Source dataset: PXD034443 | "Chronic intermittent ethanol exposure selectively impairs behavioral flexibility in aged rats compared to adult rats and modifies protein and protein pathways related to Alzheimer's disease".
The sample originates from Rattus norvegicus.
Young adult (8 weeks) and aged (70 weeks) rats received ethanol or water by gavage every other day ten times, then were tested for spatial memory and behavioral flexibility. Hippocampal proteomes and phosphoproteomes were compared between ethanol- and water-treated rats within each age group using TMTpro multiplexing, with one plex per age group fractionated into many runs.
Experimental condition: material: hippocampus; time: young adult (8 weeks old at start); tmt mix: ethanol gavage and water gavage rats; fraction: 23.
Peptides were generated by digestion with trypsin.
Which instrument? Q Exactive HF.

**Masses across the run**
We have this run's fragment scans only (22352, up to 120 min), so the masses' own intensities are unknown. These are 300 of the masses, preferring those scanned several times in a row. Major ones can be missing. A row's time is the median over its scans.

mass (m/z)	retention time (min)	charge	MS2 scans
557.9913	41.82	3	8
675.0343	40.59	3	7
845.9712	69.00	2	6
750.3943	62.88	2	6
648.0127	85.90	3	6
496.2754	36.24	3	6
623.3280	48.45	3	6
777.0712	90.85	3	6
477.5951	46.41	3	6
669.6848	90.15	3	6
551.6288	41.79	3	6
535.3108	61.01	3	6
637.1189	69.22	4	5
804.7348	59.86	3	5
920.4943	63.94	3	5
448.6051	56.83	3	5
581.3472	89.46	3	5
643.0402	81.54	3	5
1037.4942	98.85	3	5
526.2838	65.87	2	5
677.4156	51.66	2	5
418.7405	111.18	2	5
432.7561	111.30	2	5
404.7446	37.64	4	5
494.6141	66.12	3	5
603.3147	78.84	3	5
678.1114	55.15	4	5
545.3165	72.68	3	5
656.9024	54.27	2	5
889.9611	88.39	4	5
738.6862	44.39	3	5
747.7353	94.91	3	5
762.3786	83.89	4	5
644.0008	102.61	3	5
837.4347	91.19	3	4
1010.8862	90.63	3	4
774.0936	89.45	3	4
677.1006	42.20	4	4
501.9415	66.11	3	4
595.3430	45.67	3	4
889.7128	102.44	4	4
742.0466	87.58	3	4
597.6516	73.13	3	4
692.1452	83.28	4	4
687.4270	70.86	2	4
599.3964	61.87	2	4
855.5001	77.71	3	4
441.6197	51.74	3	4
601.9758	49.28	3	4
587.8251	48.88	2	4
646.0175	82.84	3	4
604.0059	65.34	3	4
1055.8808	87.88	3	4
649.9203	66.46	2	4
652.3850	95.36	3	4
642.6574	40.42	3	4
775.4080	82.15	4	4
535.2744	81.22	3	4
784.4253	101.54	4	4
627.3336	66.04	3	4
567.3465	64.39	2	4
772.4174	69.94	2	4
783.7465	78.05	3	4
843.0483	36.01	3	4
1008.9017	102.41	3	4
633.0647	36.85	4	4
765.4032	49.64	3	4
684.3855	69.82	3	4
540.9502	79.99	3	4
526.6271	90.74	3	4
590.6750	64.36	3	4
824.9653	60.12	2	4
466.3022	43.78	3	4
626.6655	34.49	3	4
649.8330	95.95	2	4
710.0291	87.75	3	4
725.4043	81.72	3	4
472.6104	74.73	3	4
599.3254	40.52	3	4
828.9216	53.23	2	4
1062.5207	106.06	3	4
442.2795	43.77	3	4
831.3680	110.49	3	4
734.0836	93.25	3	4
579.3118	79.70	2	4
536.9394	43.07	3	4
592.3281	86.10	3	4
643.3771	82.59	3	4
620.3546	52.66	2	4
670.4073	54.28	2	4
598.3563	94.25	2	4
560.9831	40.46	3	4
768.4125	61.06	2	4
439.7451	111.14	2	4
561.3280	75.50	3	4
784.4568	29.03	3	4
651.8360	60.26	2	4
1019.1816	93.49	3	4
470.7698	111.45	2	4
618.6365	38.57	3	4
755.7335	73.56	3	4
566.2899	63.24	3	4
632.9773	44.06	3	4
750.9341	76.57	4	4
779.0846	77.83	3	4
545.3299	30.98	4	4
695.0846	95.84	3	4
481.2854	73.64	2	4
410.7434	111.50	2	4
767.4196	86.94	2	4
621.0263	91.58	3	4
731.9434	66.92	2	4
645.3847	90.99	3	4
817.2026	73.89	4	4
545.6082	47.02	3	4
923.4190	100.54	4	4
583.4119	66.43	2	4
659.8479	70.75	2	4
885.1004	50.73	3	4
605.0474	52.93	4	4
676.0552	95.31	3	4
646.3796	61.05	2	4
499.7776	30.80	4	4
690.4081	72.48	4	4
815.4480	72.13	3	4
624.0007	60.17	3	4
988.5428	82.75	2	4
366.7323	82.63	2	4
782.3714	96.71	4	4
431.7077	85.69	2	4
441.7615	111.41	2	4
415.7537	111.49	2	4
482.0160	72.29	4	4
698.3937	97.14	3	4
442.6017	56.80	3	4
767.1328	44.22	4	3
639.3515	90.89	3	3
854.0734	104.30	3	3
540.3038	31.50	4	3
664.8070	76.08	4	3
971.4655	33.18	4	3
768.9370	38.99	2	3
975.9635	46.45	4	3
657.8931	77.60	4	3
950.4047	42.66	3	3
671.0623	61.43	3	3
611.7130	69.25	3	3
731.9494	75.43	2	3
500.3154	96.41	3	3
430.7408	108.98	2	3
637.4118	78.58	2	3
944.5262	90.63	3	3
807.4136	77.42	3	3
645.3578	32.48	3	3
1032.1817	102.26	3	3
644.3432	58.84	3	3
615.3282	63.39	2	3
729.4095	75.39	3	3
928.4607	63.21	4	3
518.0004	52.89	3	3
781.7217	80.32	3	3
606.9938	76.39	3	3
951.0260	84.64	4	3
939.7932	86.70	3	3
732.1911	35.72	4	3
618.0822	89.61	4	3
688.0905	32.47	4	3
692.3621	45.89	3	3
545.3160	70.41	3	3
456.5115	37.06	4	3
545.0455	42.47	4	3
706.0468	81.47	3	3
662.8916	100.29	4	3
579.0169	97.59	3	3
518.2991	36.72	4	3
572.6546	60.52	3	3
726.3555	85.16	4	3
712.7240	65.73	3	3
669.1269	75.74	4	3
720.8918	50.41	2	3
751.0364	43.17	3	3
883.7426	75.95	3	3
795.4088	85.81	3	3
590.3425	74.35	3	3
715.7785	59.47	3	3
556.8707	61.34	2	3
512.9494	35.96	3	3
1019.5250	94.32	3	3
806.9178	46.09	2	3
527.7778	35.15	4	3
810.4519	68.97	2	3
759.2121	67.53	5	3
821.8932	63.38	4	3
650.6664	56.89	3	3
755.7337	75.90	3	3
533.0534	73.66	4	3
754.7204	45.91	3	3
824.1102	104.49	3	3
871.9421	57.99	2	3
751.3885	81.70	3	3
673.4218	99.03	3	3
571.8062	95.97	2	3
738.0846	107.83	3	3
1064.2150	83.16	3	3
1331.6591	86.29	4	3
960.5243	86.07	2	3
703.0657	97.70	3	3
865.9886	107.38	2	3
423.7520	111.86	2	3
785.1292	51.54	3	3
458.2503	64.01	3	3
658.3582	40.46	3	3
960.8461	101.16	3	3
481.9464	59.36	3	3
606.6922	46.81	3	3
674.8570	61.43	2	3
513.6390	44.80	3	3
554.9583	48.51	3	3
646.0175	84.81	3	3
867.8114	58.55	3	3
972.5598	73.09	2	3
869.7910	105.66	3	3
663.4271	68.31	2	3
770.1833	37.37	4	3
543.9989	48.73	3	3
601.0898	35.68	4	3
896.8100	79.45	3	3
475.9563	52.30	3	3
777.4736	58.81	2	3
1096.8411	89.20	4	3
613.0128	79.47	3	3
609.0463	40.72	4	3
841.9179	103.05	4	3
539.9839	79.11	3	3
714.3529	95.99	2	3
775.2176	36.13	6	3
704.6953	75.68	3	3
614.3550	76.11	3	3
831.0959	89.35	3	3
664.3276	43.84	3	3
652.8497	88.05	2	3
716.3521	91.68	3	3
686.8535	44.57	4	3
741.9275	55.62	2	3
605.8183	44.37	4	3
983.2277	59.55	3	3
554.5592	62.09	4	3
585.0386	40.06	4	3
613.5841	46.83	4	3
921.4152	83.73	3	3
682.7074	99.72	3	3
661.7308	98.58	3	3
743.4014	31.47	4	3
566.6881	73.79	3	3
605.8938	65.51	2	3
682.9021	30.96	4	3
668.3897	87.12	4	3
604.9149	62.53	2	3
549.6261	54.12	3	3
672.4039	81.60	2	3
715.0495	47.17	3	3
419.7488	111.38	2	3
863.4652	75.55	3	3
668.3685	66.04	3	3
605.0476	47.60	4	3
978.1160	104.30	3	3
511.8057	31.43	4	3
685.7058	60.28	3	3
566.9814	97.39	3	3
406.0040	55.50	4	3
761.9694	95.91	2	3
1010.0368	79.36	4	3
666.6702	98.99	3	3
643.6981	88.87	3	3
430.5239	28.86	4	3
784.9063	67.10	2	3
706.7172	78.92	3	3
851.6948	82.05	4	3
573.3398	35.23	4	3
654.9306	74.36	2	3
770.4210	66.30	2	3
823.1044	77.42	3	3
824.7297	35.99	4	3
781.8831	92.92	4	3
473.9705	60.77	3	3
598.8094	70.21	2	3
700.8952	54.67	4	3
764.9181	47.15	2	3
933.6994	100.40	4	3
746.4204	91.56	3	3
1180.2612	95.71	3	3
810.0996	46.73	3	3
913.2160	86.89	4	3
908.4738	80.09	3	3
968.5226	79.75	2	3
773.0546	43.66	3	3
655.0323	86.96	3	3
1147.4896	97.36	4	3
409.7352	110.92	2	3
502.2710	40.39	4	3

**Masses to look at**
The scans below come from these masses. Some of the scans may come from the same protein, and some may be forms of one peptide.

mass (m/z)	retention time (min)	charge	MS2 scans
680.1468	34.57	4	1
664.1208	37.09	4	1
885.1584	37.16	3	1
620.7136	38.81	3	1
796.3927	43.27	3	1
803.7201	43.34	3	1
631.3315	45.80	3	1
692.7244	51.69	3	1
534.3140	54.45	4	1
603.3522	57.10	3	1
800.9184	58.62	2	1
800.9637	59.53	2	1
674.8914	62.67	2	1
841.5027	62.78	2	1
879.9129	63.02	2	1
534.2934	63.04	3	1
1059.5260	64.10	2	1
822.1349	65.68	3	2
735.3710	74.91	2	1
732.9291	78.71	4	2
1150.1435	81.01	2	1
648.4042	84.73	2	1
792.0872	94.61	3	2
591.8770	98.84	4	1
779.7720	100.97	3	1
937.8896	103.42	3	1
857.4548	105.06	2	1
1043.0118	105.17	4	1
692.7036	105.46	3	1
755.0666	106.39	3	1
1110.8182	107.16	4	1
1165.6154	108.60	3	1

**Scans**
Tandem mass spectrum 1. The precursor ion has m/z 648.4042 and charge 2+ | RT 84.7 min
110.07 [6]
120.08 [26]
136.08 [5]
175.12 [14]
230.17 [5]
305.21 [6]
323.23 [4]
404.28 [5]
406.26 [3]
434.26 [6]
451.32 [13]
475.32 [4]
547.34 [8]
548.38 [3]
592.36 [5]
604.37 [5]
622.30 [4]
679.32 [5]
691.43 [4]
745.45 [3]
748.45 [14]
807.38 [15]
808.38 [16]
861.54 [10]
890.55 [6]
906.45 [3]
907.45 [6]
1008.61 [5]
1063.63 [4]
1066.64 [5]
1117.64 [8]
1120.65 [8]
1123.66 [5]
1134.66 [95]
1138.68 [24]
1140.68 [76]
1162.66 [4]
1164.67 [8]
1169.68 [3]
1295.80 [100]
Fragment annotation:
175.12  y1 +R
890.55  y8
406.26  b1 +(+304.21)-T
592.36  b3 +SV
691.43  b4 +V
748.45  b5 +G
861.54  b6 +L
1008.61  b7 +F
1295.80  precursor
120.08  immonium F
305.21  tag ion
Best candidate: (+304.21)-TSVVGLFLR
Assignment confidence: very high
From: Anaphase-promoting complex subunit 5 (Anapc5, A1L1K3)

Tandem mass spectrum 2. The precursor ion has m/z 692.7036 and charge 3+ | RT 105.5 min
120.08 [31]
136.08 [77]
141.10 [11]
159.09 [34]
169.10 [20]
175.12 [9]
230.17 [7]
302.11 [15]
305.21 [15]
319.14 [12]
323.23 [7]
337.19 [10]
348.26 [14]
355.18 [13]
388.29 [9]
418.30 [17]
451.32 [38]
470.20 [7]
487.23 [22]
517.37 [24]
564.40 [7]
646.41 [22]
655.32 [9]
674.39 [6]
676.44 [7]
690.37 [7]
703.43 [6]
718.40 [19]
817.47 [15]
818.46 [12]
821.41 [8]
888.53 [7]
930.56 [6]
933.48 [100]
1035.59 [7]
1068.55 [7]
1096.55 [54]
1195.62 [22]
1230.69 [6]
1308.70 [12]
Fragment annotation: none
Best candidate: none found

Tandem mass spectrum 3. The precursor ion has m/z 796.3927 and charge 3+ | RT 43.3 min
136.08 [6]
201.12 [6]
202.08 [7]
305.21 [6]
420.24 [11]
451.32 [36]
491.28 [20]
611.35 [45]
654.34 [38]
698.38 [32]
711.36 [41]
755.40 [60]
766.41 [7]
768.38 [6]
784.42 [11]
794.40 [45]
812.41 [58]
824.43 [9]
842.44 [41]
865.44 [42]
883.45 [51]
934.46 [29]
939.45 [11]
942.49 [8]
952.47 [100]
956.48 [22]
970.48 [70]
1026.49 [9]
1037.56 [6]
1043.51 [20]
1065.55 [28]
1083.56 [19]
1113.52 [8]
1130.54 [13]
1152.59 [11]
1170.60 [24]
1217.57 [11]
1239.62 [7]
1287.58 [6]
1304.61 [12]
Fragment annotation:
451.32  y1 +K(+304.21)
611.35  y2 +C(+57.02)
698.38  y3 +S
755.40  y4 +G
842.44  y5 +S
956.48  y6 +N
1043.51  y7 +S
1130.54  y8 +S
1217.57  y9 +S
1304.61  y10 +S
420.24  b1 +(+304.21)-D
491.28  b2 +A
654.34  b3 +Y
711.36  b4 +G
812.41  b5 +T
883.45  b6 +A
970.48  b7 +S
1083.56  b8 +L
1170.60  b9 +S
824.43  y5-H2O
939.45  y6-NH3
1026.49  y7-NH3
1113.52  y8-NH3
1287.58  y10-NH3
794.40  b5-H2O
865.44  b6-H2O
952.47  b7-H2O
1065.55  b8-H2O
1152.59  b9-H2O
1239.62  b10-H2O
784.42  a5
942.49  a7
201.12  internal-SL
202.08  internal-SN
136.08  immonium Y
305.21  tag ion
Best candidate: (+304.21)-DAYGTASLSSSSNSGSC(+57.02)K(+304.21)
Assignment confidence: very high
From: Syntaphilin (Snph, B5DF41)

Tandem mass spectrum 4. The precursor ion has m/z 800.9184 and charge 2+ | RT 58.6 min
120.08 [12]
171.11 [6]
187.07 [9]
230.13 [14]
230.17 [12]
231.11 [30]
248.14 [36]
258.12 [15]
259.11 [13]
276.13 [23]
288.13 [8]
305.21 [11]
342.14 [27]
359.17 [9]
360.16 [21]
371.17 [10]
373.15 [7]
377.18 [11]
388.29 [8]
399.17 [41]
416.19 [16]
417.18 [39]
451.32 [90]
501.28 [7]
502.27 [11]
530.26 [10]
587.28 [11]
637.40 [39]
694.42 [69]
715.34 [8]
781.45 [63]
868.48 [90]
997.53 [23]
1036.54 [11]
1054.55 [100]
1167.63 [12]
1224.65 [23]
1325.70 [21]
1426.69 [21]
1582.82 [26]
Fragment annotation:
451.32  y1 +K(+304.21)
637.40  y2 +W
694.42  y3 +G
781.45  y4 +S
868.48  y5 +S
997.53  y6 +E
1054.55  y7 +G
1167.63  y8 +L
1224.65  y9 +G
1325.70  y10 +T
276.13  b2 +QF
377.18  b3 +T
1036.54  y7-H2O
258.12  b2-H2O
259.11  b2-NH3
359.17  b3-H2O
360.16  b3-NH3
416.19  b4-H2O
417.18  b4-NH3
530.26  b5-NH3
587.28  b6-NH3
715.34  b7-H2O
248.14  a2
171.11  internal-GL
187.07  internal-GE
120.08  immonium F
305.21  tag ion
Best candidate: QFTGLGESSGWK(+304.21)
Assignment confidence: very high
From: Palmitoyl thioesterase CPT1C (Cpt1c, F1LN46)

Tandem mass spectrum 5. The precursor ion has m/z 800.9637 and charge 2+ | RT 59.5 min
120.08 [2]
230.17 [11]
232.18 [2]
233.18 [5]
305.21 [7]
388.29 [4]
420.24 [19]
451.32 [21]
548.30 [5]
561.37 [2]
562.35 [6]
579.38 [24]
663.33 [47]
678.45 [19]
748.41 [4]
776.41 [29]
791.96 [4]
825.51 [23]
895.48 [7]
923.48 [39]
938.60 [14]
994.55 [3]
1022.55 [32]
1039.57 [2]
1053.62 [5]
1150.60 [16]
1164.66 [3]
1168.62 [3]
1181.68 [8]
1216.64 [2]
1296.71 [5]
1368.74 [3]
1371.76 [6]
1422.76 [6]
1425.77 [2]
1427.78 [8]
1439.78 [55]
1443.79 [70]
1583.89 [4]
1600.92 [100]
Fragment annotation:
451.32  y1 +K(+304.21)
579.38  y2 +Q
678.45  y3 +V
825.51  y4 +F
938.60  y5 +I
1053.62  y6 +D
1181.68  y7 +Q
420.24  b1 +(+304.21)-D
548.30  b2 +Q
663.33  b3 +D
776.41  b4 +I
923.48  b5 +F
1022.55  b6 +V
1150.60  b7 +Q
561.37  y2-H2O
562.35  y2-NH3
1164.66  y7-NH3
748.41  a4
895.48  a5
994.55  a6
791.96  precursor-H2O++
1600.92  precursor
120.08  immonium F
305.21  tag ion
Best candidate: (+304.21)-DQDIFVQK(+304.21)
Assignment confidence: very high
From: Biliverdin reductase A (Blvra, P46844)

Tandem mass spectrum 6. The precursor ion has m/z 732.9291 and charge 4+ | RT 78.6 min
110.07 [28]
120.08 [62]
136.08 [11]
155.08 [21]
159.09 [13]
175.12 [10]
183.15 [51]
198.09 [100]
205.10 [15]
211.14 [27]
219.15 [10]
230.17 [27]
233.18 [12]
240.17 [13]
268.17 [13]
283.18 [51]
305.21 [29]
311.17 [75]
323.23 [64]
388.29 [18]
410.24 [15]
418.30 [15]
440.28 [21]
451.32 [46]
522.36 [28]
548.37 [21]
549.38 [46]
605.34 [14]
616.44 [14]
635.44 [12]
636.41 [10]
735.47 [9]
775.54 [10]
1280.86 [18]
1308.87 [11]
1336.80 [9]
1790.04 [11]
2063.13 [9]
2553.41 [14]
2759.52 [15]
Fragment annotation:
175.12  y1 +R
418.30  b1 +(+304.21)-L
735.47  b4 +FVA
1280.86  b6 +IK(+304.21)
2063.13  y15-H2O
110.07  immonium H
120.08  immonium F
136.08  immonium Y
305.21  tag ion
Best candidate: (+304.21)-LFVAIK(+304.21)PYQPQVDGEIPLHR
Assignment confidence: low
From: SH3 and multiple ankyrin repeat domains protein 2 (Shank2, Q9QX74), if the peptide is right

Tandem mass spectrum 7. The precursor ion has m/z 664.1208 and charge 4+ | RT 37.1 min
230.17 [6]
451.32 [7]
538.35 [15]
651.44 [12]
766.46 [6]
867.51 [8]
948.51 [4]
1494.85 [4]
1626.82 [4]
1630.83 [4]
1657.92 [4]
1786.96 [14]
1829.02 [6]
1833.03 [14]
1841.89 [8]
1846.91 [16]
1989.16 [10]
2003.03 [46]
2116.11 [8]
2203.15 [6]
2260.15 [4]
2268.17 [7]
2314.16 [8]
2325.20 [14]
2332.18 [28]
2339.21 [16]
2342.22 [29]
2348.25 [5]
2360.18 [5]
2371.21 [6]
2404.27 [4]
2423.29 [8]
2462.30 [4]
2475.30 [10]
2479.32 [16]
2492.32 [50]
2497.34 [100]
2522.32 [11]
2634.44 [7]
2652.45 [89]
Fragment annotation:
451.32  y1 +K(+304.21)
538.35  y2 +S
651.44  y3 +L
766.46  y4 +D
867.51  y5 +T
948.51  b5
1494.85  b7 +NK(+304.21)
1657.92  b8 +Y
1786.96  b9 +E
2003.03  b11 +TD
2116.11  b12 +L
2203.15  b13 +S
Best candidate: (+304.21)-RQETENK(+304.21)YETDLSK(+304.21)
Assignment confidence: very high
From: SH3 and multiple ankyrin repeat domains protein 2 (Shank2, Q9QX74)

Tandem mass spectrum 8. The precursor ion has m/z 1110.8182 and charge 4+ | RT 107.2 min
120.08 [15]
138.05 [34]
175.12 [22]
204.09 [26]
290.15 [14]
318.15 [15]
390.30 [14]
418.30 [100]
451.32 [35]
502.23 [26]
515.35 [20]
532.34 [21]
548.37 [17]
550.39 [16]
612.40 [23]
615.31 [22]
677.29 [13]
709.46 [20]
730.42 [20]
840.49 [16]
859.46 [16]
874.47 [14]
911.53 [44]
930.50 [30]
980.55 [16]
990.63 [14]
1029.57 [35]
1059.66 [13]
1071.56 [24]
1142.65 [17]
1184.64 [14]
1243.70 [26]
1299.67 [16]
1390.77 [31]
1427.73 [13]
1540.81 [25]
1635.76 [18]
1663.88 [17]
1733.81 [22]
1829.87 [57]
Fragment annotation:
175.12  y1 +R
290.15  y2 +D
502.23  y4 +PD
615.31  y5 +I
1635.76  y14
1829.87  y16 +PP
418.30  b1 +(+304.21)-I
515.35  b2 +P
612.40  b3 +P
709.46  b4 +P
990.63  b7 +PLA
1059.66  b8-H2O
390.30  a1
120.08  immonium F
Best candidate: (+304.21)-IPPPPLASVDLDEDFLFTEPLPPPLEFANSFDIPDDR
Assignment confidence: high
From: SH3 and multiple ankyrin repeat domains protein 2 (Shank2, Q9QX74)

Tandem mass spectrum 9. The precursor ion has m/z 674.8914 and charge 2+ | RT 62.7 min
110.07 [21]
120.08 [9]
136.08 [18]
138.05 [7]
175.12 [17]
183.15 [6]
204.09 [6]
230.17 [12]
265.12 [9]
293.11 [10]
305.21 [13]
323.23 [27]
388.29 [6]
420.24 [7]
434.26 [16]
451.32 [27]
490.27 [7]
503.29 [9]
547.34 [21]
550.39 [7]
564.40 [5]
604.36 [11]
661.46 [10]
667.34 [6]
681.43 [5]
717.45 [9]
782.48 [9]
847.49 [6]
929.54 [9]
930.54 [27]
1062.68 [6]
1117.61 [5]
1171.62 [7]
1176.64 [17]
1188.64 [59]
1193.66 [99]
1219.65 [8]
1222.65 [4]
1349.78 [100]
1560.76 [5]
Fragment annotation:
175.12  y1 +R
503.29  y4 +TIN
929.54  y8
420.24  b1 +(+304.21)-D
604.36  b3 +AL
717.45  b4 +L
305.21  tag ion
Best candidate: (+304.21)-DALLETINR
Assignment confidence: high
From: GRIP and coiled-coil domain-containing protein 2 (Gcc2, D3ZZL9)

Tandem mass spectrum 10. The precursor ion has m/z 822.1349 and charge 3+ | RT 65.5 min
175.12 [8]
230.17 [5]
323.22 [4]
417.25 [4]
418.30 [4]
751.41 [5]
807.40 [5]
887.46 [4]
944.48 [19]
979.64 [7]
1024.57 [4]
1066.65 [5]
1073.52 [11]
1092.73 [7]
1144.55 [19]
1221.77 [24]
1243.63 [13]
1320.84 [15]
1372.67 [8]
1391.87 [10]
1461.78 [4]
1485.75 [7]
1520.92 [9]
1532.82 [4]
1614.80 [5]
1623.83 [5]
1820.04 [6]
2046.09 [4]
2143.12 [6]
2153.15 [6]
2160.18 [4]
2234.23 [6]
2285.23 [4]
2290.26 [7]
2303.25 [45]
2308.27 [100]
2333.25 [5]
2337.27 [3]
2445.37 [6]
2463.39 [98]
Fragment annotation:
175.12  y1 +R
417.25  y3 +LE
887.46  y8
944.48  y9 +G
1073.52  y10 +E
1144.55  y11 +A
1243.63  y12 +V
1372.67  y13 +E
1485.75  y14 +L
1614.80  y15 +E
418.30  b1 +(+304.21)-L
979.64  b3 +K(+304.21)E
1092.73  b4 +L
1221.77  b5 +E
1320.84  b6 +V
1391.87  b7 +A
1520.92  b8 +E
1820.04  b12
Best candidate: (+304.21)-LK(+304.21)ELEVAEGGGQVELER
Assignment confidence: very high
From: Hsp90 co-chaperone Cdc37 (Cdc37, Q63692)

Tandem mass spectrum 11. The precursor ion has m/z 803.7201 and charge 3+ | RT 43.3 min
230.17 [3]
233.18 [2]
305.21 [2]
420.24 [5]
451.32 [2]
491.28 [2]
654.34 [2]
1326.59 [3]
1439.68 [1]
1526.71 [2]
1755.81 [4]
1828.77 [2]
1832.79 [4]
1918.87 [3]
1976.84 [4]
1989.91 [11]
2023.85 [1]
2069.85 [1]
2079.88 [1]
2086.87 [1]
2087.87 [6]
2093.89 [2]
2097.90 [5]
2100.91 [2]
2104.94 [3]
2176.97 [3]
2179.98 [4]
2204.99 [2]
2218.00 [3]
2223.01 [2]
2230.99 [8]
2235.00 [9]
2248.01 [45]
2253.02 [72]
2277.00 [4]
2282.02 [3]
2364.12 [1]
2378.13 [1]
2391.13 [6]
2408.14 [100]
Fragment annotation: none
Best candidate: no confident match

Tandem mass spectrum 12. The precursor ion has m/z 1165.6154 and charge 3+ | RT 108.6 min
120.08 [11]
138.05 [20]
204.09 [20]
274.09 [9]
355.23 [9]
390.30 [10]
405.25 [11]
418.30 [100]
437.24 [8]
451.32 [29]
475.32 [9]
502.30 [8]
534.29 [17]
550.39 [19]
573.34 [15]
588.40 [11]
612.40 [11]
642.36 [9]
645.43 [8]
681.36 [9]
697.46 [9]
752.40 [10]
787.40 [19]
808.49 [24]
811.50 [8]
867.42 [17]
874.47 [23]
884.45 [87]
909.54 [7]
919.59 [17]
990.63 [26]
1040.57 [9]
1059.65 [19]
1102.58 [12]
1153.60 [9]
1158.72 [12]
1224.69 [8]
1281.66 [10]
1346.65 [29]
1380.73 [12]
Compared with scan 8, this peptide measures about 945.42 Da lighter. Recurring here: that scan's b1, b3 and b7. Shifted by that mass: that scan's y16 to 884.45 (y8 here).
Fragment annotation:
787.40  y7
884.45  y8 +P
418.30  b1 +(+304.21)-I
612.40  b3 +PP
919.59  b6 +PPL
990.63  b7 +A
867.42  y8-NH3
1059.65  b8-H2O
1158.72  b9-H2O
390.30  a1
405.25  internal-PPPL
437.24  internal-EPLP
502.30  internal-PPPPL
534.29  internal-PPPLE
573.34  internal-PPPPLA
681.36  internal-PPPLEF
120.08  immonium F
Best candidate: (+304.21)-IPPPPLASVDLDEDFLFTEPLPPPLEFAN
Assignment confidence: low
From: SH3 and multiple ankyrin repeat domains protein 2 (Shank2, Q9QX74), if the peptide is right

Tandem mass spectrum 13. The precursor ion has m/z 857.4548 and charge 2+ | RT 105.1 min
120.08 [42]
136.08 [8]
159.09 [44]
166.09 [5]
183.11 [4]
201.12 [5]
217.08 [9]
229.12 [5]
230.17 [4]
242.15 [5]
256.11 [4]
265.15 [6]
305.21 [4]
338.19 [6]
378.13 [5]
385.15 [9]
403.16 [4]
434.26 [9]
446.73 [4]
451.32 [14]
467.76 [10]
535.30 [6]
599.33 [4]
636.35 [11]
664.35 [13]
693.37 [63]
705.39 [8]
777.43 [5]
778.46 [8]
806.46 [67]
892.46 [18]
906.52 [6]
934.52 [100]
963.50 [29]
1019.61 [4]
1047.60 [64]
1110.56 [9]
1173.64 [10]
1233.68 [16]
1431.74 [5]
Fragment annotation:
166.09  y1 +F
265.15  y2 +V
434.26  b1 +(+304.21)-E
535.30  b2 +T
636.35  b3 +T
693.37  b4 +G
806.46  b5 +I
934.52  b6 +Q
1047.60  b7 +I
1233.68  b8 +W
1431.74  b10-H2O
778.46  a5
906.52  a6
1019.61  a7
201.12  internal-EV-CO
217.08  internal-SE
229.12  internal-EV
242.15  internal-IQ
385.15  internal-WSE-H2O
403.16  internal-WSE
120.08  immonium F
159.09  immonium W
305.21  tag ion
Best candidate: (+304.21)-ETTGIQIWSEVF
Assignment confidence: very high
From: Atlastin-1 (Atl1, Q6PST4) (or a close relative)

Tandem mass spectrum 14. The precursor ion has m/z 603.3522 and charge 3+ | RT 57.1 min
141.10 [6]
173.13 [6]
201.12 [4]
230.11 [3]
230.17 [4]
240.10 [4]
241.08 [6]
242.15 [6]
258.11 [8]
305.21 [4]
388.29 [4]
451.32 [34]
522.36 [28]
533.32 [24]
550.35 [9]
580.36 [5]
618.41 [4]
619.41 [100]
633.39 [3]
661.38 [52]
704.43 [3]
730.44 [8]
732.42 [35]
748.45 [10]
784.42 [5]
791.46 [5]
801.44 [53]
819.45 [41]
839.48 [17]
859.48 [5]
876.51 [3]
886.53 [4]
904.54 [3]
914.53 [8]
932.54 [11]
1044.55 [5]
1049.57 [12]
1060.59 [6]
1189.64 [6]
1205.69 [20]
Fragment annotation:
451.32  y1 +K(+304.21)
522.36  y2 +A
619.41  y3 +P
748.45  y4 +E
876.51  y5 +Q
533.32  b2 +(+304.21)-DL
661.38  b3 +Q
732.42  b4 +A
819.45  b5 +S
932.54  b6 +L
1060.59  b7 +Q
1189.64  b8 +E
730.44  y4-H2O
859.48  y5-NH3
801.44  b5-H2O
914.53  b6-H2O
633.39  a3
704.43  a4
791.46  a5
904.54  a6
173.13  internal-SL-CO
201.12  internal-SL
230.11  internal-QE-CO
240.10  internal-QE-H2O
242.15  internal-LQ
258.11  internal-QE
305.21  tag ion
Best candidate: (+304.21)-DLQASLQEPAK(+304.21)
Assignment confidence: very high
From: Islet cell autoantigen 1 (Ica1, Q63054)

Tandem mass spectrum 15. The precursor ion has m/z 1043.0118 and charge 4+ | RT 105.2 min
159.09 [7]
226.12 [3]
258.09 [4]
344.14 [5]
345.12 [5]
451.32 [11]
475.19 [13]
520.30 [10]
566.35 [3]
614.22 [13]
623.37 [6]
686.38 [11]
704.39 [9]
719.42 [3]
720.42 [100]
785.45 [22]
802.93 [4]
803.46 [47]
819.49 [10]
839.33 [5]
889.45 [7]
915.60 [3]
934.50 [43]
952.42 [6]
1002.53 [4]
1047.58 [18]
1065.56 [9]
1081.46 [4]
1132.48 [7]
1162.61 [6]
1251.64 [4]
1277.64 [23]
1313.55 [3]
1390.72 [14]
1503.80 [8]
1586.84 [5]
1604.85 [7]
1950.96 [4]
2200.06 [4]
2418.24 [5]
Fragment annotation:
451.32  y1 +K(+304.21)
566.35  y2 +D
623.37  y3 +G
720.42  y4 +P
819.49  y5 +V
1065.56  y7 +MD
1251.64  y8 +W
1950.96  y15
520.30  b2 +(+304.21)-TN
704.39  b4 +PS
803.46  b5 +V
934.50  b6 +M
1047.58  b7 +I
1162.61  b8 +D
1277.64  b9 +D
1390.72  b10 +L
1503.80  b11 +L
1604.85  b12 +T
686.38  b4-H2O
785.45  b5-H2O
1586.84  b12-H2O
2200.06  b18-H2O
226.12  internal-PGA
258.09  internal-PC(+57.02)
344.14  internal-IDD
345.12  internal-PC(+57.02)S
475.19  internal-MIDD
614.22  internal-PC(+57.02)SPGD
159.09  immonium W
Best candidate: (+304.21)-TNPSVMIDDLLTPC(+57.02)SPGDPGAIEMTWMDVPGDK(+304.21) selected as M+1
Assignment confidence: very high
From: Vacuolar protein sorting-associated protein 4A (Vps4a, Q793F9)

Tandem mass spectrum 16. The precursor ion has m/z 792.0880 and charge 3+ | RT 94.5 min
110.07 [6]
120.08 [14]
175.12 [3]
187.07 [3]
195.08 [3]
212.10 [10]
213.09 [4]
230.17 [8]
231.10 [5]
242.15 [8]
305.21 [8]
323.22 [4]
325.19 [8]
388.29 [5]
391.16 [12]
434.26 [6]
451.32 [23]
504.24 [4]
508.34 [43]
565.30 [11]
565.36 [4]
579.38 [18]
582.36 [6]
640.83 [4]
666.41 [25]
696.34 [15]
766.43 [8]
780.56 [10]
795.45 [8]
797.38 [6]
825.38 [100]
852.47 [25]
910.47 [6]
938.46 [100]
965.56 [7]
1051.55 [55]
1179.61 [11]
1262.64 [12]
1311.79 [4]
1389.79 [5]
Fragment annotation:
451.32  y1 +K(+304.21)
508.34  y2 +G
579.38  y3 +A
666.41  y4 +S
795.45  y5 +E
852.47  y6 +G
965.56  y7 +L
434.26  b1 +(+304.21)-E
565.30  b2 +M
696.34  b3 +M
825.38  b4 +E
938.46  b5 +I
1051.55  b6 +L
1179.61  b7 +Q
1262.64  b8-H2O
797.38  a4
910.47  a5
187.07  internal-GE
213.09  internal-TE-H2O
231.10  internal-TE
242.15  internal-LQ
305.21  tag ion
Best candidate: (+304.21)-EMMEILQTELGESAGK(+304.21)
Assignment confidence: very high
From: GRIP and coiled-coil domain-containing protein 2 (Gcc2, D3ZZL9)

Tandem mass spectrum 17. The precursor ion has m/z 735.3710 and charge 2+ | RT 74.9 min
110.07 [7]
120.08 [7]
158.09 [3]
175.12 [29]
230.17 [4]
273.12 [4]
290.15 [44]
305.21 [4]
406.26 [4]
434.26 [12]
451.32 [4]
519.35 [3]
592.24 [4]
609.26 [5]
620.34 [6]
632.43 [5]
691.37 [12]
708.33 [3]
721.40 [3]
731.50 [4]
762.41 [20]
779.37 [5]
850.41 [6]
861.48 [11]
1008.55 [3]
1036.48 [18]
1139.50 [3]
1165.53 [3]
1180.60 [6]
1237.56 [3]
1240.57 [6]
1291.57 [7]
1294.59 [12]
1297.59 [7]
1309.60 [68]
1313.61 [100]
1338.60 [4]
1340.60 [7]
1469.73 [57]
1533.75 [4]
Fragment annotation:
175.12  y1 +R
290.15  y2 +D
609.26  y5 +FGD
708.33  y6 +V
779.37  y7 +A
850.41  y8 +A
1036.48  y9 +W
434.26  b1 +(+304.21)-E
620.34  b2 +W
691.37  b3 +A
762.41  b4 +A
861.48  b5 +V
1008.55  b6 +F
1180.60  b8 +GD
158.09  y1-NH3
273.12  y2-NH3
592.24  y5-NH3
406.26  a1
1469.73  precursor
120.08  immonium F
305.21  tag ion
Best candidate: (+304.21)-EWAAVFGDDR
Assignment confidence: very high
From: Islet cell autoantigen 1 (Ica1, Q63054)

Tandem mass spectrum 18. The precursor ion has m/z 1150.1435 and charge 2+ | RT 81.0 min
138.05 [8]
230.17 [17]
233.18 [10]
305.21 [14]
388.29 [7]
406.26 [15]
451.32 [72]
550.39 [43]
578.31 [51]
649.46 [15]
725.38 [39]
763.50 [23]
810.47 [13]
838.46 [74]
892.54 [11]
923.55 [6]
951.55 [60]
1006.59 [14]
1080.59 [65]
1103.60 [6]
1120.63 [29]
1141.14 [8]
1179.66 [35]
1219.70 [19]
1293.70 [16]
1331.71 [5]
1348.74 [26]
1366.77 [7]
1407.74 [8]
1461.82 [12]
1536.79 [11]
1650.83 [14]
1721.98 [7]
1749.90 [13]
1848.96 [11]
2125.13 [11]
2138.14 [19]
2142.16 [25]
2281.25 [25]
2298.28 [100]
Fragment annotation:
451.32  y1 +K(+304.21)
550.39  y2 +V
649.46  y3 +V
763.50  y4 +N
892.54  y5 +E
1006.59  y6 +N
1120.63  y7 +N
1219.70  y8 +V
1348.74  y9 +E
1461.82  y10 +I
1721.98  y12 +FL
406.26  b1 +(+304.21)-T
578.31  b3 +GD
725.38  b4 +F
838.46  b5 +L
951.55  b6 +I
1080.59  b7 +E
1179.66  b8 +V
1293.70  b9 +N
1407.74  b10 +N
1536.79  b11 +E
1650.83  b12 +N
1749.90  b13 +V
1848.96  b14 +V
1103.60  y7-NH3
1331.71  y9-NH3
810.47  a5
923.55  a6
1141.14  precursor-H2O++
305.21  tag ion
Best candidate: (+304.21)-TGDFLIEVNNENVVK(+304.21)
Assignment confidence: very high
From: SH3 and multiple ankyrin repeat domains protein 2 (Shank2, Q9QX74)

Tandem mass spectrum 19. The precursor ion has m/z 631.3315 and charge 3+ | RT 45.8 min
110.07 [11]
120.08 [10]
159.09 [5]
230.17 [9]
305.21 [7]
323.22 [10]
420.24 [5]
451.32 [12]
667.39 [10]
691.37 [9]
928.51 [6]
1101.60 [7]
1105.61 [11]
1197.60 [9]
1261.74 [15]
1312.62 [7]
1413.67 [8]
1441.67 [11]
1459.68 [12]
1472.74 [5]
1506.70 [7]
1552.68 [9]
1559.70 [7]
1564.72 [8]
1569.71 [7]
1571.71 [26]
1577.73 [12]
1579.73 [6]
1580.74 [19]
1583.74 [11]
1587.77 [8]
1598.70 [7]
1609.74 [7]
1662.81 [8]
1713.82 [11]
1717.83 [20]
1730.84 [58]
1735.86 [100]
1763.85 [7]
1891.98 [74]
Fragment annotation:
451.32  y1 +K(+304.21)
667.39  y3 +SE
928.51  y6 +GGF
1472.74  y10
420.24  b1 +(+304.21)-D
691.37  b3 +RN(+0.98)
1312.62  b9
1441.67  b10 +E
1413.67  a10
1891.98  precursor
120.08  immonium F
159.09  immonium W
305.21  tag ion
Best candidate: (+304.21)-DRN(+0.98)SWGGFSEK(+304.21)
Assignment confidence: moderate
From: Atlastin-1 (Atl1, Q6PST4), if the peptide is right

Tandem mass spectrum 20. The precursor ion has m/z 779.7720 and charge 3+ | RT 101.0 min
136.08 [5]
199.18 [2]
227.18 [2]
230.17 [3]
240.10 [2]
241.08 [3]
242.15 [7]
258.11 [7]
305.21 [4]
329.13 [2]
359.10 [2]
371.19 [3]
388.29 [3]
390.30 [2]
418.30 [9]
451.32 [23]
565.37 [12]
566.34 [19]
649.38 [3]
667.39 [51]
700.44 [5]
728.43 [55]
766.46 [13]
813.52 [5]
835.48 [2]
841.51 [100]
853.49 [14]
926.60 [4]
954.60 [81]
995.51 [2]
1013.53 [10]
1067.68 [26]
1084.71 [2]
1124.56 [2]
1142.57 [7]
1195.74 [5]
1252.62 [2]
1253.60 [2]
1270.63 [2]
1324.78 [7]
Fragment annotation:
451.32  y1 +K(+304.21)
566.34  y2 +D
667.39  y3 +T
766.46  y4 +V
853.49  y5 +S
1013.53  y6 +C(+57.02)
1142.57  y7 +E
1270.63  y8 +Q
418.30  b1 +(+304.21)-L
565.37  b2 +F
728.43  b3 +Y
841.51  b4 +L
954.60  b5 +L
1067.68  b6 +L
1195.74  b7 +Q
1324.78  b8 +E
649.38  y3-H2O
835.48  y5-H2O
995.51  y6-H2O
1124.56  y7-H2O
1252.62  y8-H2O
1253.60  y8-NH3
390.30  a1
700.44  a3
813.52  a4
926.60  a5
199.18  internal-LL-CO
227.18  internal-LL
240.10  internal-QE-H2O
242.15  internal-LQ
258.11  internal-QE
371.19  internal-LQE
136.08  immonium Y
305.21  tag ion
Best candidate: (+304.21)-LFYLLLQEC(+57.02)SVTDK(+304.21)
Assignment confidence: very high
From: Ubiquitin carboxyl-terminal hydrolase CYLD (Cyld, Q66H62)

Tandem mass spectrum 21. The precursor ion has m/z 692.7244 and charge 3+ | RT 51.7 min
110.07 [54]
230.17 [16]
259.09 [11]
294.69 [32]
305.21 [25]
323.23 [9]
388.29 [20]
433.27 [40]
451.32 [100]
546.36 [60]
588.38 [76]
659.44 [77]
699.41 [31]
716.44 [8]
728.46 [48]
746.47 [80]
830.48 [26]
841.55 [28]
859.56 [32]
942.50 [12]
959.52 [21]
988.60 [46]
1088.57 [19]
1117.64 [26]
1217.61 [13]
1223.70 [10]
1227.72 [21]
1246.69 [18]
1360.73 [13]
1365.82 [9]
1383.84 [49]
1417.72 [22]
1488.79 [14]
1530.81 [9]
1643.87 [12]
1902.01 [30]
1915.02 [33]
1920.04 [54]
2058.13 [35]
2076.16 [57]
Fragment annotation:
451.32  y1 +K(+304.21)
588.38  y2 +H
294.69  y2++
716.44  y3 +Q
830.48  y4 +N
959.52  y5 +E
1088.57  y6 +E
1217.61  y7 +E
1417.72  y9 +SL
1530.81  y10 +I
433.27  b1 +(+304.21)-Q
546.36  b2 +L
659.44  b3 +I
746.47  b4 +S
859.56  b5 +L
988.60  b6 +E
1117.64  b7 +E
1246.69  b8 +E
1360.73  b9 +N
1488.79  b10 +Q
699.41  y3-NH3
942.50  y5-NH3
728.46  b4-H2O
841.55  b5-H2O
2076.16  precursor
259.09  internal-EE
110.07  immonium H
305.21  tag ion
Best candidate: (+304.21)-QLISLEEENQHK(+304.21)
Assignment confidence: very high
From: Islet cell autoantigen 1 (Ica1, Q63054)

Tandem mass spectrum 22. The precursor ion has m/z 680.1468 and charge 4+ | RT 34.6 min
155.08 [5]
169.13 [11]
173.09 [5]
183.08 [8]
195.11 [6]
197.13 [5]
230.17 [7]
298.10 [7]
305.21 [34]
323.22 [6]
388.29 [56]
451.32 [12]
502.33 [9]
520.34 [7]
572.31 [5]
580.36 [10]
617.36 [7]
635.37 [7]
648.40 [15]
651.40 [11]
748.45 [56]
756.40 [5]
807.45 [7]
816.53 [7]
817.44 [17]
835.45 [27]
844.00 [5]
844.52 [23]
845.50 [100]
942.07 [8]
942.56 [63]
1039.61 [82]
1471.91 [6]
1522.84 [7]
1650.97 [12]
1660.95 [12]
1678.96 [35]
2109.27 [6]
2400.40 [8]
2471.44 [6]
Fragment annotation:
451.32  y1 +K(+304.21)
580.36  y2 +E
651.40  y3 +A
748.45  y4 +P
845.50  y5 +P
942.56  y6 +P
1039.61  y7 +P
1471.91  y8 +K(+304.21)
844.00  y10++ +SQ
942.07  y12++ +PV
835.45  b5
1678.96  b10
183.08  b2-H2O
298.10  b3-H2O
817.44  b5-H2O
1660.95  b10-H2O
173.09  a2
807.45  a5
1650.97  a10
169.13  internal-PV-CO
195.11  internal-PP
197.13  internal-PV
502.33  internal-SK(+304.21)-H2O
520.34  internal-SK(+304.21)
617.36  internal-DSK(+304.21)-H2O
635.37  internal-DSK(+304.21)
648.40  internal-SQK(+304.21)
844.52  internal-PVSQK(+304.21)
305.21  tag ion
Best candidate: EADSK(+304.21)PVSQK(+304.21)PPPPAEK(+304.21)
Assignment confidence: very high
From: BAG family molecular chaperone regulator 3 (Bag3, A6IA08)

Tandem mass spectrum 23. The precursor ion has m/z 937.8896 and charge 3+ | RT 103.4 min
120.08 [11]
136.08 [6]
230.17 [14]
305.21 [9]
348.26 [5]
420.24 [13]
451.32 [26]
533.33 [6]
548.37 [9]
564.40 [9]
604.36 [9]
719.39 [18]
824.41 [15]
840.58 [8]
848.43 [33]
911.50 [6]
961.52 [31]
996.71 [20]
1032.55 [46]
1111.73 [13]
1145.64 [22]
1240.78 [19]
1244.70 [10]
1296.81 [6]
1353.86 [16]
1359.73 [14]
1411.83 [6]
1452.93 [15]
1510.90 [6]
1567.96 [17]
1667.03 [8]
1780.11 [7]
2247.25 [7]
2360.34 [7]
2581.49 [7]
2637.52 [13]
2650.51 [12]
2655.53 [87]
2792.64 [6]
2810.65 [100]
Fragment annotation:
451.32  y1 +K(+304.21)
564.40  y2 +L
996.71  y3 +K(+304.21)
1111.73  y4 +D
1240.78  y5 +E
1353.86  y6 +I
1452.93  y7 +V
1567.96  y8 +D
1667.03  y9 +V
1780.11  y10 +L
420.24  b1 +(+304.21)-D
533.33  b2 +L
604.36  b3 +A
719.39  b4 +D
848.43  b5 +E
961.52  b6 +L
1032.55  b7 +A
1145.64  b8 +L
1244.70  b9 +V
1359.73  b10 +D
305.21  tag ion
Best candidate: (+304.21)-DLADELALVDVIEDK(+304.21)LK(+304.21)
Assignment confidence: very high
From: L-lactate dehydrogenase A chain (Ldha, P04642)

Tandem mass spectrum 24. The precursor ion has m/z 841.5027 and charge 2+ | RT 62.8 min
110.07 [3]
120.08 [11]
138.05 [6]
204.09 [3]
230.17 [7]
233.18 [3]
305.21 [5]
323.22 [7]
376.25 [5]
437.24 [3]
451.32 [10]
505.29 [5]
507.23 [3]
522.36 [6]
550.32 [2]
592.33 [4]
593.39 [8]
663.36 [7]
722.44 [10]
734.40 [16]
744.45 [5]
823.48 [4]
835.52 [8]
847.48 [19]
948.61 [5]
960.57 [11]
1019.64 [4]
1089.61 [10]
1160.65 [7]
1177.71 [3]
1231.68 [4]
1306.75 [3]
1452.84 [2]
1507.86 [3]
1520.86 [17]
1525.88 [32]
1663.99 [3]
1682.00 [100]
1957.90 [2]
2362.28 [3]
Fragment annotation:
451.32  y1 +K(+304.21)
522.36  y2 +A
593.39  y3 +A
722.44  y4 +E
835.52  y5 +I
948.61  y6 +L
1019.64  y7 +A
1177.71  y9 +SA
1306.75  y10 +E
376.25  b1 +(+304.21)-A
505.29  b2 +E
592.33  b3 +S
663.36  b4 +A
734.40  b5 +A
847.48  b6 +L
960.57  b7 +I
1089.61  b8 +E
1160.65  b9 +A
1231.68  b10 +A
1682.00  precursor
305.21  tag ion
Best candidate: (+304.21)-AESAALIEAAK(+304.21)
Assignment confidence: very high
From: CCR4-NOT transcription complex subunit 10 (Cnot10, Q5XIA4)

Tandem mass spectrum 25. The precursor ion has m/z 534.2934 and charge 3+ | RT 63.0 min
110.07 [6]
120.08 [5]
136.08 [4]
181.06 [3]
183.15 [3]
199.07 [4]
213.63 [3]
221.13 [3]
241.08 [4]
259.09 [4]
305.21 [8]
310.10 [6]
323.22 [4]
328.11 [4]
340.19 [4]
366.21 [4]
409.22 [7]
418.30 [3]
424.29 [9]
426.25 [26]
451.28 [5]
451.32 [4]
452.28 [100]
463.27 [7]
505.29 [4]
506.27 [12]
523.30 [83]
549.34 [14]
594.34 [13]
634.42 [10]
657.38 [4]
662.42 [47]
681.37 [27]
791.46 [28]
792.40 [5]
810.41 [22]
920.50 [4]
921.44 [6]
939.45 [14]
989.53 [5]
Fragment annotation:
426.25  y4
213.63  y4++
523.30  y5 +P
594.34  y6 +A
681.37  y7 +S
810.41  y8 +E
939.45  y9 +E
452.28  b1 +(+304.21)-F
549.34  b2 +P
662.42  b3 +L
791.46  b4 +E
920.50  b5 +E
409.22  y4-NH3
506.27  y5-NH3
792.40  y8-H2O
921.44  y9-H2O
989.53  b6-H2O
424.29  a1
634.42  a3
241.08  internal-EE-H2O
259.09  internal-EE
340.19  internal-PLE
120.08  immonium F
305.21  tag ion
Best candidate: (+304.21)-FPLEESAPPGPR
Assignment confidence: very high
From: Protein PRRC2A (Prrc2a, Q6MG48)

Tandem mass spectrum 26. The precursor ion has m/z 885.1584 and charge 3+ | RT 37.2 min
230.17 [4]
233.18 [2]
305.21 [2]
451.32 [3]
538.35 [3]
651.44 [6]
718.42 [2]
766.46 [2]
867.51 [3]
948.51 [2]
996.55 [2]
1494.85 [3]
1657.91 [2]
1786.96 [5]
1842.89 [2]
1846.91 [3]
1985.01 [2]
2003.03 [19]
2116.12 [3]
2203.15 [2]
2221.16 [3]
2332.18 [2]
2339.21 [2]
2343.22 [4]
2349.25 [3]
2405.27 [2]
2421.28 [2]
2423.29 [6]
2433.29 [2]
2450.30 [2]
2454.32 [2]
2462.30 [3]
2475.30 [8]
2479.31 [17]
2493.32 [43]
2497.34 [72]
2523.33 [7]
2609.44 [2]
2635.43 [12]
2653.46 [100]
Same neutral mass as scan 7, in a different charge state and at about the same time. Recurring here: scan 7's b11, b12, b13, y1, y2, y3, y4 and y5.
Fragment annotation:
451.32  y1 +K(+304.21)
538.35  y2 +S
651.44  y3 +L
766.46  y4 +D
867.51  y5 +T
996.55  y6 +E
718.42  b3 +(+304.21)-RQE
948.51  b5 +TE
1494.85  b7 +NK(+304.21)
1657.91  b8 +Y
1786.96  b9 +E
2003.03  b11 +TD
2116.12  b12 +L
2203.15  b13 +S
1985.01  b11-H2O
2653.46  precursor
305.21  tag ion
Best candidate: (+304.21)-RQETENK(+304.21)YETDLSK(+304.21)
Assignment confidence: very high
From: SH3 and multiple ankyrin repeat domains protein 2 (Shank2, Q9QX74)

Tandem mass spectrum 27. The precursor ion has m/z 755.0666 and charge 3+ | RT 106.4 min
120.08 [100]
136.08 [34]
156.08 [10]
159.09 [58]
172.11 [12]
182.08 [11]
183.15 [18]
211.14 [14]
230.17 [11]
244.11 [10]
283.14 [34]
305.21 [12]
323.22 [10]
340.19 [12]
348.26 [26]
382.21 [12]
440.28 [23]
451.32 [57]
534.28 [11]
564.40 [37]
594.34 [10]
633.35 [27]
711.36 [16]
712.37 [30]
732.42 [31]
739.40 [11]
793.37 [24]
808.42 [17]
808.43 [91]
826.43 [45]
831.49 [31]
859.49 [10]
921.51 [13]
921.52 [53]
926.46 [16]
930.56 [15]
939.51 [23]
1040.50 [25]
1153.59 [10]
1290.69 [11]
Fragment annotation:
182.08  y1 +Y
793.37  y8
739.40  b4
826.43  b5 +S
939.51  b6 +I
808.42  b5-H2O
921.51  b6-H2O
120.08  immonium F
136.08  immonium Y
305.21  tag ion
Best candidate: (+304.21)-TTTMSILTGLFPPTSGTAY
Assignment confidence: high
From: P-type phospholipid transporter (Abca1, A0A8I5ZLK5)

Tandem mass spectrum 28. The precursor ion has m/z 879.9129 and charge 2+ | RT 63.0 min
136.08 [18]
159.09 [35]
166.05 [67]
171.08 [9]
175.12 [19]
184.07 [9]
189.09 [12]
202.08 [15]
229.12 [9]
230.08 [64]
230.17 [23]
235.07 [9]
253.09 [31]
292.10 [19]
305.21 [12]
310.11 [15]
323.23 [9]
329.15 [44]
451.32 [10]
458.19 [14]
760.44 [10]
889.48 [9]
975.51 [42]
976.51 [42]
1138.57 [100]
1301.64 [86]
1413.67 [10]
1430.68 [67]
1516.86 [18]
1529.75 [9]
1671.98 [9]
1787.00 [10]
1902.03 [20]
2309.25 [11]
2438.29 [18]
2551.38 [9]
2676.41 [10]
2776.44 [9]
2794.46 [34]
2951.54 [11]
Fragment annotation:
175.12  y1 +R
975.51  y8
1138.57  y9 +Y
1301.64  y10 +Y
1430.68  y11 +E
1529.75  y12 +V
230.08  b2 +ND
329.15  b3 +V
458.19  b4 +E
202.08  a2
229.12  internal-VE
136.08  immonium Y
976.51  y8 iso1
Best candidate: NDVEYYSETQELLR
Assignment confidence: high
From: Ubiquitin carboxyl-terminal hydrolase CYLD (Cyld, Q66H62)

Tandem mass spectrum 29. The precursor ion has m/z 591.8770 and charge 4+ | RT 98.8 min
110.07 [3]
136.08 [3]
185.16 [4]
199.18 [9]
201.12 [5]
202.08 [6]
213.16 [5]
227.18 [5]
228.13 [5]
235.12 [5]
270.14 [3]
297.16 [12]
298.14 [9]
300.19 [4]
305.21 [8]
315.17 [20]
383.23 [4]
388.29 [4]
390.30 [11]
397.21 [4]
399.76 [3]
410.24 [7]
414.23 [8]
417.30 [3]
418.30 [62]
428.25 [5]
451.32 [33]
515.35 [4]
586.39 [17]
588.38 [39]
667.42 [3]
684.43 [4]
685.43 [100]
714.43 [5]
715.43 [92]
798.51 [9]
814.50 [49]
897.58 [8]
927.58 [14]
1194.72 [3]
Fragment annotation:
451.32  y1 +K(+304.21)
588.38  y2 +H
685.43  y3 +P
798.51  y4 +L
399.76  y4++
897.58  y5 +V
418.30  b1 +(+304.21)-I
515.35  b2 +P
586.39  b3 +A
715.43  b4 +E
814.50  b5 +V
927.58  b6 +L
667.42  y3-H2O
1194.72  y8-NH3
390.30  a1
185.16  internal-VL-CO
199.18  internal-LI-CO
201.12  internal-SI
202.08  internal-NS
213.16  internal-VL
227.18  internal-LI
228.13  internal-LN
235.12  internal-PH
297.16  internal-LNS-H2O
298.14  internal-PAE
300.19  internal-SIV
315.17  internal-LNS
397.21  internal-PAEV
414.23  internal-NSIV
428.25  internal-ILNS
110.07  immonium H
305.21  tag ion
Best candidate: (+304.21)-IPAEVLILNSIVLPHK(+304.21)
Assignment confidence: very high
From: Mannose-1-phosphate guanylyltransferase regulatory subunit alpha (Gmppa, Q5XIC1)

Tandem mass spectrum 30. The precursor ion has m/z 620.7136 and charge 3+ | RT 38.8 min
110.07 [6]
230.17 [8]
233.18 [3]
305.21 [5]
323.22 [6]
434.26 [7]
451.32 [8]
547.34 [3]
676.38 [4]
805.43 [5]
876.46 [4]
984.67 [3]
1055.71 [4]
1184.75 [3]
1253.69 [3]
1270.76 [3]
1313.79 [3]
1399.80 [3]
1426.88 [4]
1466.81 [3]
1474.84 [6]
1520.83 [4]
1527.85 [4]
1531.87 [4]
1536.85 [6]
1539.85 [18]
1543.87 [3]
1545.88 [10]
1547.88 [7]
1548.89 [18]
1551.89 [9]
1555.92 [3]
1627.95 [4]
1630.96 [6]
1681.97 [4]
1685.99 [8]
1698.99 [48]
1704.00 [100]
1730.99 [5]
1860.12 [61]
Fragment annotation:
451.32  y1 +K(+304.21)
984.67  y3 +TK(+304.21)
1055.71  y4 +A
1184.75  y5 +E
1313.79  y6 +E
1426.88  y7 +I
434.26  b1 +(+304.21)-E
547.34  b2 +I
676.38  b3 +E
805.43  b4 +E
876.46  b5 +A
1860.12  precursor
305.21  tag ion
Best candidate: (+304.21)-EIEEATK(+304.21)K(+304.21)
Assignment confidence: high
From: Alpha-(1,6)-fucosyltransferase (Fut8, Q6EV76)

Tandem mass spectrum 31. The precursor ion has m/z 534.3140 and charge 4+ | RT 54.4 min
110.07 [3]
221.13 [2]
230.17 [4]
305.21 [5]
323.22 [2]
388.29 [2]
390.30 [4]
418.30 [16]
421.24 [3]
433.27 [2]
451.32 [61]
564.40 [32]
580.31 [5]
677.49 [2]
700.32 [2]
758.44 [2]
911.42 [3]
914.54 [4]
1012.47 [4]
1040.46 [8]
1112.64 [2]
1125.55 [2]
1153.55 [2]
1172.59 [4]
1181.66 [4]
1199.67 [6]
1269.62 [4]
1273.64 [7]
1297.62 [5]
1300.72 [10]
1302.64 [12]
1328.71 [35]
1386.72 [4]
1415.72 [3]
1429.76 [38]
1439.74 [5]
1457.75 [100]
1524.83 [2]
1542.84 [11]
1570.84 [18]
Fragment annotation:
451.32  y1 +K(+304.21)
564.40  y2 +L
677.49  y3 +L
418.30  b1 +(+304.21)-I
758.44  b4 +PQD
914.54  b5 +R
1112.64  b7 +PT
1199.67  b8 +S
1328.71  b9 +E
1457.75  b10 +E
1570.84  b11 +L
1181.66  b8-H2O
1439.74  b10-H2O
390.30  a1
1300.72  a9
1429.76  a10
1542.84  a11
305.21  tag ion
Best candidate: (+304.21)-IPQDRPTSEELLK(+304.21)
Assignment confidence: very high
From: Serine/threonine-protein kinase TAO1 (Taok1, O88664)

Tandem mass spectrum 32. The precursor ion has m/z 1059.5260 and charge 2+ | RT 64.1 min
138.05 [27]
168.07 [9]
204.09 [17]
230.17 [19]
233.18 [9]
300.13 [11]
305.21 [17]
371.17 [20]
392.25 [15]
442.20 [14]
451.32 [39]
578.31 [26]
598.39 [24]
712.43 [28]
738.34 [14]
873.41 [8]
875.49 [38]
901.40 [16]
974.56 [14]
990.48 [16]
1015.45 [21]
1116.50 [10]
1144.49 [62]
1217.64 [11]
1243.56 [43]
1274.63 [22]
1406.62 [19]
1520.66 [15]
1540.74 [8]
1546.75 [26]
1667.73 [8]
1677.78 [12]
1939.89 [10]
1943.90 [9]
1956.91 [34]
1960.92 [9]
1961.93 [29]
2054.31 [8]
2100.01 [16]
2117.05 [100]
Fragment annotation:
451.32  y1 +K(+304.21)
598.39  y2 +F
712.43  y3 +N
875.49  y4 +Y
974.56  y5 +V
1217.64  y7 +NE
1540.74  y9 +C(+57.02)Y
392.25  b1 +(+304.21)-S
578.31  b3 +AD
738.34  b4 +C(+57.02)
901.40  b5 +Y
1015.45  b6 +N
1144.49  b7 +E
1243.56  b8 +V
1406.62  b9 +Y
1520.66  b10 +N
1667.73  b11 +F
873.41  a5
1116.50  a7
305.21  tag ion
Best candidate: (+304.21)-SADC(+57.02)YNEVYNFK(+304.21)
Assignment confidence: very high
From: Transmembrane protein 87A (Predicted) (Tmem87a, A6HPI7)

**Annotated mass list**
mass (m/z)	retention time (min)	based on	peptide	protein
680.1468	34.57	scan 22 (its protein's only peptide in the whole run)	EADSK(+304.21)PVSQK(+304.21)PPPPAEK(+304.21)	Bag3 (rests on one peptide)
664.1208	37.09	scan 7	(+304.21)-RQETENK(+304.21)YETDLSK(+304.21)	Shank2
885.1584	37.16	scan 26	(+304.21)-RQETENK(+304.21)YETDLSK(+304.21)	Shank2
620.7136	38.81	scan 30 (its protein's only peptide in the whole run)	(+304.21)-EIEEATK(+304.21)K(+304.21)	Fut8 (rests on one peptide)
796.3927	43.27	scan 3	(+304.21)-DAYGTASLSSSSNSGSC(+57.02)K(+304.21)	Snph
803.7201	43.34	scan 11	no label	-
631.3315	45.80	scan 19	(+304.21)-DRN(+0.98)SWGGFSEK(+304.21) (uncertain)	Atl1, if the peptide is right
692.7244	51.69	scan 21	(+304.21)-QLISLEEENQHK(+304.21)	Ica1
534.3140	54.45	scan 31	(+304.21)-IPQDRPTSEELLK(+304.21)	Taok1
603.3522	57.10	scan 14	(+304.21)-DLQASLQEPAK(+304.21)	Ica1
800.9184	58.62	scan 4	QFTGLGESSGWK(+304.21)	Cpt1c
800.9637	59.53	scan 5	(+304.21)-DQDIFVQK(+304.21)	Blvra
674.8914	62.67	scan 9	(+304.21)-DALLETINR	Gcc2
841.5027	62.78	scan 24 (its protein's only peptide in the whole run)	(+304.21)-AESAALIEAAK(+304.21)	Cnot10 (rests on one peptide)
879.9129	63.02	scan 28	NDVEYYSETQELLR	Cyld
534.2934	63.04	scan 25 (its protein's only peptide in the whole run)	(+304.21)-FPLEESAPPGPR	Prrc2a (rests on one peptide)
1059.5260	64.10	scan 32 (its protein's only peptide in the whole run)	(+304.21)-SADC(+57.02)YNEVYNFK(+304.21)	Tmem87a (rests on one peptide)
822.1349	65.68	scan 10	(+304.21)-LK(+304.21)ELEVAEGGGQVELER	Cdc37
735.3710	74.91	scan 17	(+304.21)-EWAAVFGDDR	Ica1
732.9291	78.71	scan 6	(+304.21)-LFVAIK(+304.21)PYQPQVDGEIPLHR (uncertain)	Shank2, if the peptide is right
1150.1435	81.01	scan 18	(+304.21)-TGDFLIEVNNENVVK(+304.21)	Shank2
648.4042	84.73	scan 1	(+304.21)-TSVVGLFLR	Anapc5
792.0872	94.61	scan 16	(+304.21)-EMMEILQTELGESAGK(+304.21)	Gcc2
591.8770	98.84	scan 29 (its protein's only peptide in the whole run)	(+304.21)-IPAEVLILNSIVLPHK(+304.21)	Gmppa (rests on one peptide)
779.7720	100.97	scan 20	(+304.21)-LFYLLLQEC(+57.02)SVTDK(+304.21)	Cyld
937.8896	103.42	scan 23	(+304.21)-DLADELALVDVIEDK(+304.21)LK(+304.21)	Ldha
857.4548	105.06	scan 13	(+304.21)-ETTGIQIWSEVF	Atl1 (or a close relative)
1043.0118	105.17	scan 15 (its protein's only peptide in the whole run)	(+304.21)-TNPSVMIDDLLTPC(+57.02)SPGDPGAIEMTWMDVPGDK(+304.21) selected as M+1	Vps4a (rests on one peptide)
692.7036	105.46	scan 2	no label	-
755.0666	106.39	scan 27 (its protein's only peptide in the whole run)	(+304.21)-TTTMSILTGLFPPTSGTAY	Abca1 (rests on one peptide)
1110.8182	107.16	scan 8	(+304.21)-IPPPPLASVDLDEDFLFTEPLPPPLEFANSFDIPDDR	Shank2
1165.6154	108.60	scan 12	(+304.21)-IPPPPLASVDLDEDFLFTEPLPPPLEFAN (uncertain)	Shank2, if the peptide is right

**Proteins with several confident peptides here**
- Scans 7, 8, 18 and 26: 3 peptides of SH3 and multiple ankyrin repeat domains protein 2 (Shank2, Q9QX74). These scans cover residues 303-317, 900-913 and 1016-1052 of its 1474 residues. Scans 6 and 12 may belong here too.
- Scans 9 and 16: 2 peptides of GRIP and coiled-coil domain-containing protein 2 (Gcc2, D3ZZL9). These scans cover residues 480-495 and 526-534 of its 1679 residues.
- Scans 14, 17 and 21: 3 peptides of Islet cell autoantigen 1 (Ica1, Q63054). These scans cover residues 299-310, 390-399 and 434-444 of its 480 residues.
- Scans 20 and 28: 2 peptides of Ubiquitin carboxyl-terminal hydrolase CYLD (Cyld, Q66H62). These scans cover residues 20-33 and 625-638 of its 953 residues.